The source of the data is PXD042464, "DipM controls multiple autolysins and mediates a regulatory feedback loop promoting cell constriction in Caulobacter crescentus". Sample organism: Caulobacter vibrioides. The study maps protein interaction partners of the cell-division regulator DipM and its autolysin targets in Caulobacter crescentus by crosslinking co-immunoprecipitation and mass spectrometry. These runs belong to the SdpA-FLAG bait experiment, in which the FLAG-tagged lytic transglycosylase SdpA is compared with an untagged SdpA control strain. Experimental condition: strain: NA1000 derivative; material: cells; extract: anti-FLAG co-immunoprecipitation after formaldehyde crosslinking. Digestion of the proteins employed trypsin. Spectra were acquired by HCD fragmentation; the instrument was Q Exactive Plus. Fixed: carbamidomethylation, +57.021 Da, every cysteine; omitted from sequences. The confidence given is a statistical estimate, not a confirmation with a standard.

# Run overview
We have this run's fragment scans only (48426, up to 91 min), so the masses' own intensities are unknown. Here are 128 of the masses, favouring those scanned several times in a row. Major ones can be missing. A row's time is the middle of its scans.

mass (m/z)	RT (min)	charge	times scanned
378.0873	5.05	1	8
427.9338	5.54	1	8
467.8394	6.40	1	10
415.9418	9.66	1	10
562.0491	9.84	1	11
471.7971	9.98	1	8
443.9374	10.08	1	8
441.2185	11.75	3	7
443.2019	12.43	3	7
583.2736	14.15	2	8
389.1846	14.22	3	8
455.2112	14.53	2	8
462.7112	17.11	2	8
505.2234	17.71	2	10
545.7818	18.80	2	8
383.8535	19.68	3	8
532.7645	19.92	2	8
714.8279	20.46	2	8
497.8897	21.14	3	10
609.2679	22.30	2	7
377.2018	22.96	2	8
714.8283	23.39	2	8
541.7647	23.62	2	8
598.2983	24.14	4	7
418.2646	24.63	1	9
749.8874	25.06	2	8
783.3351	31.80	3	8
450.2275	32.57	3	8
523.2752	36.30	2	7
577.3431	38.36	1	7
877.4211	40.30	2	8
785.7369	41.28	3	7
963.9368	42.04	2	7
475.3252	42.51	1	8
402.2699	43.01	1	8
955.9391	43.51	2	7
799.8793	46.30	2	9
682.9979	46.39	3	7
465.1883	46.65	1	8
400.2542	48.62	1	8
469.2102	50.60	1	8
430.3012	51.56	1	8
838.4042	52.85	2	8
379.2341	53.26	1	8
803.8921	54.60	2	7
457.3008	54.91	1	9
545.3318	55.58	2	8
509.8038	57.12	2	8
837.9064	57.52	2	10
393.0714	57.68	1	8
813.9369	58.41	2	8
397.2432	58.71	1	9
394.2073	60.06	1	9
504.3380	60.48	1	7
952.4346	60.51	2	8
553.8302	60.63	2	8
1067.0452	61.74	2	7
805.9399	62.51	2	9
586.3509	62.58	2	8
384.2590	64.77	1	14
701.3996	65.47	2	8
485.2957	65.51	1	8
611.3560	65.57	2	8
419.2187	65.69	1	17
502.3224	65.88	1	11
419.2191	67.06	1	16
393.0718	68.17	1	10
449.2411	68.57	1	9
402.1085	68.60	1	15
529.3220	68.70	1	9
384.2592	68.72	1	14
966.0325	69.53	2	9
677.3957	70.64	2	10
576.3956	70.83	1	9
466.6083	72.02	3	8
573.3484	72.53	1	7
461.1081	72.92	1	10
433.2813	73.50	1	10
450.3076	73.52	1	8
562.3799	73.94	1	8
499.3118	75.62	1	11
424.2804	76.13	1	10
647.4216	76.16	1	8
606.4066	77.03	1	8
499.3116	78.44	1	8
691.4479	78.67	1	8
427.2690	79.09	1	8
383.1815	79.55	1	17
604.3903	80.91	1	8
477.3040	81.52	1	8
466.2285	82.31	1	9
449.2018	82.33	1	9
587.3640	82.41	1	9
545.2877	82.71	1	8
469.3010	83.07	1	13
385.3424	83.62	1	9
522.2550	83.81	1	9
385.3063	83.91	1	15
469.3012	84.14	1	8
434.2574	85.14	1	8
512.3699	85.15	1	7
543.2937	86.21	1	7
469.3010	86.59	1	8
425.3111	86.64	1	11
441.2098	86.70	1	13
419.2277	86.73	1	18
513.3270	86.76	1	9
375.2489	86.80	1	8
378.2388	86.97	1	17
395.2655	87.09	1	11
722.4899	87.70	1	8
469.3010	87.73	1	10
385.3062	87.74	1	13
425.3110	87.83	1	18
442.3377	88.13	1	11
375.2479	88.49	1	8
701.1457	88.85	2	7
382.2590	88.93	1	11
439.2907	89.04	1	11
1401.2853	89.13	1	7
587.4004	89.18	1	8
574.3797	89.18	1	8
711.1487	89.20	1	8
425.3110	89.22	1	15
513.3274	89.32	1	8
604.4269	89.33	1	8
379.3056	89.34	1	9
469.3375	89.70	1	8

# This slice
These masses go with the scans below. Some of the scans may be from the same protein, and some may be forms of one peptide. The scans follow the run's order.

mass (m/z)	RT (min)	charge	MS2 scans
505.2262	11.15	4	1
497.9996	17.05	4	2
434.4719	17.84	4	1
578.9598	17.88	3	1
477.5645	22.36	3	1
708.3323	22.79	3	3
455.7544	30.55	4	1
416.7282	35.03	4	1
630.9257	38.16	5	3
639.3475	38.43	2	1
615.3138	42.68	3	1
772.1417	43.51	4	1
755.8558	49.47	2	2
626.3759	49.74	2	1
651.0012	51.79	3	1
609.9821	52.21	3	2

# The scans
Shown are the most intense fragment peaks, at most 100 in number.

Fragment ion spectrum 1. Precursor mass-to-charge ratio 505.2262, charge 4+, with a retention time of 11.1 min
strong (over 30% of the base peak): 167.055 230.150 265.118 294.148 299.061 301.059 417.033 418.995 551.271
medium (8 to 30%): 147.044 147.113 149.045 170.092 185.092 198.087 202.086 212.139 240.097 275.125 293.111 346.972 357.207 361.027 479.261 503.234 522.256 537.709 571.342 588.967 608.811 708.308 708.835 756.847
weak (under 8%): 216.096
Fragment assignments: [(147.113, "y1"), (230.150, "y2-CH4SO"), (265.118, "a2"), (293.111, "b2"), (294.148, "y2"), (479.261, "internal DHLI"), (503.234, "internal HDHL"), (522.256, "y4"), (571.342, "y5-CH4SO")]
Best hit: YEQSPDHHHDHLIDM[+15.9949]K
Match confidence: fairly confident

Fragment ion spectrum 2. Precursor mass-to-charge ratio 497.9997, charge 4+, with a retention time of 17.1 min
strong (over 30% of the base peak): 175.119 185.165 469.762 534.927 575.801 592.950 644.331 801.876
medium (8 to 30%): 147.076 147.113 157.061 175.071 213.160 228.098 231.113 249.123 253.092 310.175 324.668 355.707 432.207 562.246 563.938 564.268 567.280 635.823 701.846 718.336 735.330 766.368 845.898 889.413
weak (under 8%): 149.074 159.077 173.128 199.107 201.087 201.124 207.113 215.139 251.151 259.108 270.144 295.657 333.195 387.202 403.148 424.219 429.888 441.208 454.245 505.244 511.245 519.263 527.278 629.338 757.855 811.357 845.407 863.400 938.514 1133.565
Fragment assignments: [(147.076, "internal SS-CO"), (157.061, "internal SS-H2O"), (159.077, "internal SA"), (173.128, "internal LS-CO"), (175.071, "internal SS"), (175.119, "y1"), (185.165, "a2"), (201.087, "internal AE"), (201.124, "internal LS"), (213.160, "b2"), (251.151, "internal LH"), (253.092, "internal DH"), (355.707, "y5^2"), (403.148, "internal SAED"), (429.888, "y10^3"), (469.762, "y7^2"), (511.245, "y12^3"), (527.278, "y8^2"), (534.927, "y13^3"), (563.938, "y14^3"), (564.268, "y14^3 13C"), (567.280, "y9-NH3^2"), (575.801, "y9^2"), (592.950, "y15^3"), (635.823, "y10-NH3^2"), (644.331, "y10^2"), (701.846, "y11^2"), (757.855, "y12-NH3^2"), (766.368, "y12^2"), (801.876, "y13^2"), (845.407, "y14^2"), (938.514, "y7"), (1133.565, "y9-NH3")]
Best hit: VLSSAEDHPDVEELHRR
Match confidence: confident

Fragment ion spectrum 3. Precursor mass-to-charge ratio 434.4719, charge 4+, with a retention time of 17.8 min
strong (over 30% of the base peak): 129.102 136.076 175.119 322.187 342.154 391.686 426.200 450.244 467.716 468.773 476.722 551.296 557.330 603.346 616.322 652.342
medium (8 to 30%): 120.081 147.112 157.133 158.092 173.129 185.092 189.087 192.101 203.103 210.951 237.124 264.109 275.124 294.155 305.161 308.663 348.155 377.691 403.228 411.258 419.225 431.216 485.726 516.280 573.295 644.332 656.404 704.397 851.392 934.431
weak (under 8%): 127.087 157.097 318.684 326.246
Fragment assignments: [(120.081, "imm F"), (129.102, "a2"), (157.097, "b2"), (158.092, "y1-NH3"), (175.119, "y1"), (185.092, "internal TT-H2O"), (189.087, "internal ST"), (203.103, "internal TT"), (275.124, "internal HH"), (294.155, "b3"), (305.161, "y2-NH3"), (322.187, "y2"), (342.154, "b6^2"), (391.686, "b7^2"), (426.200, "b8-H2O^2"), (431.216, "b4"), (450.244, "y3"), (476.722, "b9-H2O^2"), (485.726, "b9^2"), (551.296, "y4"), (652.342, "y5"), (851.392, "b8-H2O")]
Best hit: GVHHHDVSTITTQFR
Match confidence: confident

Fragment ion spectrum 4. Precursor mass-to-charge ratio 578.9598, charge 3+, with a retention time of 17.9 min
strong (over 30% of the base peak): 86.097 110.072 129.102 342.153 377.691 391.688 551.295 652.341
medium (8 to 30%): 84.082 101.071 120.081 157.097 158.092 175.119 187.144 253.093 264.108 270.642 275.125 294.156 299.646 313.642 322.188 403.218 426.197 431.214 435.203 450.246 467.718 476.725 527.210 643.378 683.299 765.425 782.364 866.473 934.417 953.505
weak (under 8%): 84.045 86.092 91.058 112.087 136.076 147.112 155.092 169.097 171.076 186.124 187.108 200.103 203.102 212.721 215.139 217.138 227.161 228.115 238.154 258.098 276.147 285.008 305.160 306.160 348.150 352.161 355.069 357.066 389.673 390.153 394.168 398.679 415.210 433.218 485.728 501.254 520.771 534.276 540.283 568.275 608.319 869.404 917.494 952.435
The same neutral mass as scan 3, in a different charge state and at about the same time. The peaks in common include that scan's b6^2, b7^2, b9^2, y1, y2, y3, y4 and y5.
Fragment assignments: [(84.045, "imm Q-NH3"), (86.097, "imm L/I"), (101.071, "imm Q"), (110.072, "imm H"), (112.087, "imm R-NH3"), (120.081, "imm F"), (129.102, "a2"), (157.097, "b2"), (158.092, "y1-NH3"), (169.097, "internal VS-H2O"), (175.119, "y1"), (187.108, "internal VS"), (187.144, "internal TI-CO"), (203.102, "internal TT"), (215.139, "internal TI"), (253.093, "internal HD"), (275.125, "internal HH"), (276.147, "y4^2"), (294.156, "b3"), (305.160, "y2-NH3"), (322.188, "y2"), (342.153, "b6^2"), (352.161, "internal HDV"), (390.153, "internal HHD"), (391.688, "b7^2"), (403.218, "a4"), (426.197, "b8-H2O^2"), (431.214, "b4"), (433.218, "y3-NH3"), (435.203, "b8^2"), (450.246, "y3"), (476.725, "b9-H2O^2"), (485.728, "b9^2"), (527.210, "internal HHHD"), (540.283, "a5"), (551.295, "y4"), (568.275, "b5"), (652.341, "y5"), (683.299, "b6"), (765.425, "y6"), (782.364, "b7"), (866.473, "y7"), (869.404, "b8"), (952.435, "b9-H2O"), (953.505, "y8")]
Best hit: GVHHHDVSTITTQFR
Match confidence: confident

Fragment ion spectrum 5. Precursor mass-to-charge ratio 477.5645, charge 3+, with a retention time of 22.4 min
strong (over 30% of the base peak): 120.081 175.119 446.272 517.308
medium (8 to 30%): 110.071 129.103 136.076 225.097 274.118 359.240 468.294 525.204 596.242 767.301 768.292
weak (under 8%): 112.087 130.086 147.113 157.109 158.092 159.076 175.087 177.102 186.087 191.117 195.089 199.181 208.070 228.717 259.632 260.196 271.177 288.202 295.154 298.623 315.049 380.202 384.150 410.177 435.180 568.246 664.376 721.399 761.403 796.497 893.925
Fragment assignments: [(110.071, "imm H"), (112.087, "imm R-NH3"), (120.081, "imm F"), (157.109, "y1-H2O"), (158.092, "y1-NH3"), (159.076, "internal AS"), (175.119, "y1"), (186.087, "internal AN"), (195.089, "internal HG"), (225.097, "b2"), (271.177, "y2-NH3"), (288.202, "y2"), (298.623, "b7^2"), (359.240, "y3"), (410.177, "b5"), (446.272, "y4"), (517.308, "y5"), (525.204, "b6"), (568.246, "a7"), (596.242, "b7"), (664.376, "y6"), (721.399, "y7"), (767.301, "b9")]
Best hit: SHGGADANGFASAIR
Match confidence: confident

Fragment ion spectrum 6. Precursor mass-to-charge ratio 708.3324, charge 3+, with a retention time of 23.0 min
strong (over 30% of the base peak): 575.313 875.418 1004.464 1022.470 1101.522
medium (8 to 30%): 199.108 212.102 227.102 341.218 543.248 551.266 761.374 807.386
Fragment assignments: [(199.108, "internal PE-CO"), (212.102, "internal NP"), (227.102, "internal PE"), (551.266, "y10^2"), (575.313, "y5"), (761.374, "y7"), (807.386, "b7"), (875.418, "y8"), (1004.464, "y9"), (1022.470, "b9"), (1101.522, "y10")]
Best hit: YREVMGATNPENADEGTIR
Match confidence: fairly confident

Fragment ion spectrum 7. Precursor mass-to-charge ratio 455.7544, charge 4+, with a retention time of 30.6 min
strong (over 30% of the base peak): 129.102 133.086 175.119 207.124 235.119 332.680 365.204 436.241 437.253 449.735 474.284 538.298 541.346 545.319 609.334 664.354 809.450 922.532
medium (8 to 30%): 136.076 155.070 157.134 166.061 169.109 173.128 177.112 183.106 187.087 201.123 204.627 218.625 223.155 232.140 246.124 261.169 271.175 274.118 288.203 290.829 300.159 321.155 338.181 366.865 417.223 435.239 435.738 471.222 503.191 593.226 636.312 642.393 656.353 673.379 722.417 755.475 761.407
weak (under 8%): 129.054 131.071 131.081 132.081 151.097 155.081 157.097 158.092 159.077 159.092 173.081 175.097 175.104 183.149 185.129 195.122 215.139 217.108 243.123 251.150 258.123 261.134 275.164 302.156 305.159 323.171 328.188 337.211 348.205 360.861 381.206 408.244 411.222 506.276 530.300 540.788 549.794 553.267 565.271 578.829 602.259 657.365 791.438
Fragment assignments: [(136.076, "imm Y"), (157.134, "internal AI-CO"), (158.092, "y1-NH3"), (173.128, "internal IS-CO"), (175.119, "y1"), (183.106, "b3^2"), (185.129, "internal AI"), (201.123, "internal IS"), (207.124, "internal PH-CO"), (218.625, "b4^2"), (223.155, "internal HI-CO"), (235.119, "internal PH"), (251.150, "internal HI"), (275.164, "b5^2"), (300.159, "b8^3"), (321.155, "y2-NH3"), (332.680, "b6^2"), (337.211, "a3"), (338.181, "y2"), (348.205, "internal PHI"), (365.204, "b3"), (366.865, "b10^3"), (381.206, "b7^2"), (408.244, "a4"), (436.241, "b4"), (437.253, "y3"), (449.735, "b8^2"), (506.276, "b9^2"), (530.300, "y9^2"), (538.298, "y4"), (540.788, "b10-H2O^2"), (549.794, "b10^2"), (578.829, "y10^2"), (609.334, "y5"), (664.354, "b6"), (722.417, "y6"), (761.407, "b7"), (791.438, "y7-H2O"), (809.450, "y7"), (922.532, "y8")]
Best hit: RAHAIDPHISIATVYR
Match confidence: confident

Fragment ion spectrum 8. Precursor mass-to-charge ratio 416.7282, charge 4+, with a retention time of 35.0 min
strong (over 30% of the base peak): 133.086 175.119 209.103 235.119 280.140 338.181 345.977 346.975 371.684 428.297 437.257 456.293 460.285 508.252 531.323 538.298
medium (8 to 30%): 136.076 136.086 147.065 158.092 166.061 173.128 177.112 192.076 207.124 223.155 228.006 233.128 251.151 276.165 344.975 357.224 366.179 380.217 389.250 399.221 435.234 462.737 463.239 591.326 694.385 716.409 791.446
Relative to scan 7, this peptide measures about 156.10 Da lighter. Recurring here: that scan's y1, y2, y3 and y4. Shifted by that mass, divided by the ion's charge: scan 7's b3 to 209.103 (b2 here), b4 to 280.140 (b3 here), b6 to 508.252 (b5 here), b8^2 to 371.684 (b7^2 here).
Fragment assignments: [(136.076, "imm Y"), (158.092, "y1-NH3"), (175.119, "y1"), (207.124, "internal PH-CO"), (209.103, "b2"), (223.155, "internal HI-CO"), (235.119, "internal PH"), (251.151, "internal HI"), (280.140, "b3"), (338.181, "y2"), (371.684, "b7^2"), (435.234, "internal PHIS"), (437.257, "y3"), (462.737, "b9-H2O^2"), (463.239, "b9-H2O^2 13C"), (508.252, "b5"), (538.298, "y4"), (591.326, "y5-H2O"), (791.446, "y7-H2O")]
Best hit: AHAIDPHISIATVYR
Match confidence: confident

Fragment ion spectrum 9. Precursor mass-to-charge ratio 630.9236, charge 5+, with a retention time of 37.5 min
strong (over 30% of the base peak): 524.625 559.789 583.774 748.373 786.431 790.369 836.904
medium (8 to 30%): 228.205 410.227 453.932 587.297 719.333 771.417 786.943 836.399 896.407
Fragment assignments: nothing assigned
Best hit: no confident match

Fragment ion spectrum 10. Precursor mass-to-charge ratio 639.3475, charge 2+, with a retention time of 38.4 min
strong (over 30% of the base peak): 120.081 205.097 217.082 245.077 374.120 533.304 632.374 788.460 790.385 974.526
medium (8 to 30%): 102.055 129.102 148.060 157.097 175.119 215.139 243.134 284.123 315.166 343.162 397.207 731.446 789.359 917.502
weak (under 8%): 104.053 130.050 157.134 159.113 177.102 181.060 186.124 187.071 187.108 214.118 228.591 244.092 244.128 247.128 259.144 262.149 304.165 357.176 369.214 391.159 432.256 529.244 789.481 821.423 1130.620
Fragment assignments: [(102.055, "imm E"), (120.081, "imm F"), (129.102, "internal GV-CO"), (157.097, "internal GV"), (159.113, "internal VS-CO"), (175.119, "y1"), (177.102, "a2"), (187.071, "internal GE"), (187.108, "internal VS"), (205.097, "b2"), (214.118, "internal GVG"), (244.092, "internal GEG"), (262.149, "y2"), (304.165, "b3"), (343.162, "internal GVGE"), (432.256, "y4"), (529.244, "b6-H2O"), (533.304, "y5"), (632.374, "y6"), (731.446, "y7"), (788.460, "y8"), (917.502, "y9"), (974.526, "y10"), (1130.620, "y12")]
Best hit: FGVGEGVVTAVSR
Match confidence: confident

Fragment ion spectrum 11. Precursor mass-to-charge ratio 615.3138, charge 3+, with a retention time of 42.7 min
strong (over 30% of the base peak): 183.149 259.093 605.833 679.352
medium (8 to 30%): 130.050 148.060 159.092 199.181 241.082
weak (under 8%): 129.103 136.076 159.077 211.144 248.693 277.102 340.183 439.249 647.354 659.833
Fragment assignments: [(130.050, "y1-H2O"), (136.076, "imm Y"), (148.060, "y1"), (183.149, "internal PL-CO"), (199.181, "a2"), (211.144, "internal PL"), (259.093, "y2-H2O"), (277.102, "y2"), (439.249, "b7^2"), (605.833, "b10^2"), (679.352, "b11^2")]
Best hit: LIDHRLELYGM[+15.9949]PLEE
Match confidence: fairly confident

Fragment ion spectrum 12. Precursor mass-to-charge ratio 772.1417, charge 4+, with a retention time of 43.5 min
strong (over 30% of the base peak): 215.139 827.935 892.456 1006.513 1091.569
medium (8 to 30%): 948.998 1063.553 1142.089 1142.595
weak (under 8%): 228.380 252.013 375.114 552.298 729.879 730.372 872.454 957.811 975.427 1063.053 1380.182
Fragment assignments: [(215.139, "b2"), (375.114, "internal GSDD"), (552.298, "y15^3"), (729.879, "y13^2"), (827.935, "y15^2"), (892.456, "y16^2"), (948.998, "y17^2"), (957.811, "y27^3"), (1006.513, "y18^2"), (1063.053, "y19^2"), (1063.553, "y19^2 13C"), (1091.569, "y20^2"), (1142.089, "y21^2"), (1142.595, "y21^2 13C")]
Best hit: TLIGSDDTTGLDLEPVQRPSKDEAMAAVR
Match confidence: fairly confident

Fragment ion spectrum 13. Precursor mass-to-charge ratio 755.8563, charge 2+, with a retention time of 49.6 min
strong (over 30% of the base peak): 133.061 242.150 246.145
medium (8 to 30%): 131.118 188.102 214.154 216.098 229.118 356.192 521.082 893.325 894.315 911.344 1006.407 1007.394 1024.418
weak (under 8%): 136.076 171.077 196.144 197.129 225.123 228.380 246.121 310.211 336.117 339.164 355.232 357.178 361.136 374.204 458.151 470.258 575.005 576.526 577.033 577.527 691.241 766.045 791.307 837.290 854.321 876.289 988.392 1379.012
Fragment assignments: nothing assigned
Best hit: none found

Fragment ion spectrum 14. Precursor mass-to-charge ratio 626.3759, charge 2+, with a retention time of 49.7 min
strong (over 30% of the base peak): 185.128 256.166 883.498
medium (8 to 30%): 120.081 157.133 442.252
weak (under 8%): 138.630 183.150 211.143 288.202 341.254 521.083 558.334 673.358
Fragment assignments: [(157.133, "a2"), (183.150, "internal IP-CO"), (185.128, "b2"), (211.143, "internal IP"), (256.166, "b3"), (442.252, "y8^2"), (558.334, "y5"), (673.358, "y6"), (883.498, "y8")]
Best hit: LAAIPIDLQAAR
Match confidence: fairly confident

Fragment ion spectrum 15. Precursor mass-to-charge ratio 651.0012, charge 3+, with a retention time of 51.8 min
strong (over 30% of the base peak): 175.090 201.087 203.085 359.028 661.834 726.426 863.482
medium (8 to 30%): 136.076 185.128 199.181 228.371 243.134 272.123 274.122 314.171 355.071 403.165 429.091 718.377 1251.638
Fragment assignments: [(175.090, "a2"), (185.128, "internal IA"), (201.087, "internal AE"), (203.085, "b2"), (243.134, "internal EI"), (274.122, "b3"), (314.171, "internal AEI"), (403.165, "b4"), (661.834, "y11^2"), (718.377, "y12^2"), (726.426, "y6"), (863.482, "y7")]
Best hit: AMAEIIACDIHPLNNLR
Match confidence: confident

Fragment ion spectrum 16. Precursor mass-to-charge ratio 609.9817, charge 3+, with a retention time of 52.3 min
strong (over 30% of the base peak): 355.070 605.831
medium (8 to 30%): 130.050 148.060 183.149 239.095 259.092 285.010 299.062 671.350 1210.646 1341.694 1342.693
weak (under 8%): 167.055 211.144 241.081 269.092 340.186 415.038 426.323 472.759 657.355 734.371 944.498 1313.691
Against scan 11, the neutral mass is about 16.00 Da lighter. Recurring here: that scan's b10^2 and y1. Shifted by that mass, divided by the ion's charge: that scan's b11^2 to 671.350.
Fragment assignments: [(130.050, "y1-H2O"), (148.060, "y1"), (259.092, "y2-H2O"), (340.186, "internal PLE"), (605.831, "b10^2"), (671.350, "b11^2"), (1210.646, "b10"), (1313.691, "a11"), (1341.694, "b11"), (1342.693, "b11 13C")]
Best hit: LIDHRLELYGMPLEE
Match confidence: tentative

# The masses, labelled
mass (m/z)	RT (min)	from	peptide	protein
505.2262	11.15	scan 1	YEQSPDHHHDHLIDM[+15.9949]K	fur
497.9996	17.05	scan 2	VLSSAEDHPDVEELHRR	fur
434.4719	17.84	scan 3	GVHHHDVSTITTQFR	folE
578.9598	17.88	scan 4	GVHHHDVSTITTQFR	folE
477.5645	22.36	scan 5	SHGGADANGFASAIR	plsX
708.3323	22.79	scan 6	YREVMGATNPENADEGTIR	ndk
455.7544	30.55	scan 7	RAHAIDPHISIATVYR	fur
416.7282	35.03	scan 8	AHAIDPHISIATVYR	fur
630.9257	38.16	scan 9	unassigned	-
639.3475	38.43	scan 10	FGVGEGVVTAVSR	cdzB
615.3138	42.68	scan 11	LIDHRLELYGM[+15.9949]PLEE	fur
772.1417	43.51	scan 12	TLIGSDDTTGLDLEPVQRPSKDEAMAAVR	folE
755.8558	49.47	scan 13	unassigned	-
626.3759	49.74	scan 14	LAAIPIDLQAAR	cdzB
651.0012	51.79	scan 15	AMAEIIACDIHPLNNLR	Maleylpyruvate isomerase (A0A0H3CFM6)
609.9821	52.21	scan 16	LIDHRLELYGMPLEE (uncertain)	fur, if the peptide is right

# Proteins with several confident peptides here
- Scans 1, 2, 7, 8 and 11: 5 peptides of Ferric uptake regulation protein (fur, A0A0H3C2M1). These scans cover residues 25-56, 79-94 and 121-135 of its 135 residues. Scan 16 may belong here too.
- Scans 3, 4 and 12: 2 peptides of GTP cyclohydrolase 1 (folE, Q9AAY3). These scans cover residues 9-37 and 179-193 of its 212 residues.
- Scans 10 and 14: 2 peptides of Type I secretion protein CdzB, adaptor (cdzB, A0A0H3C5E3). These scans cover residues 227-238 and 330-342 of its 413 residues.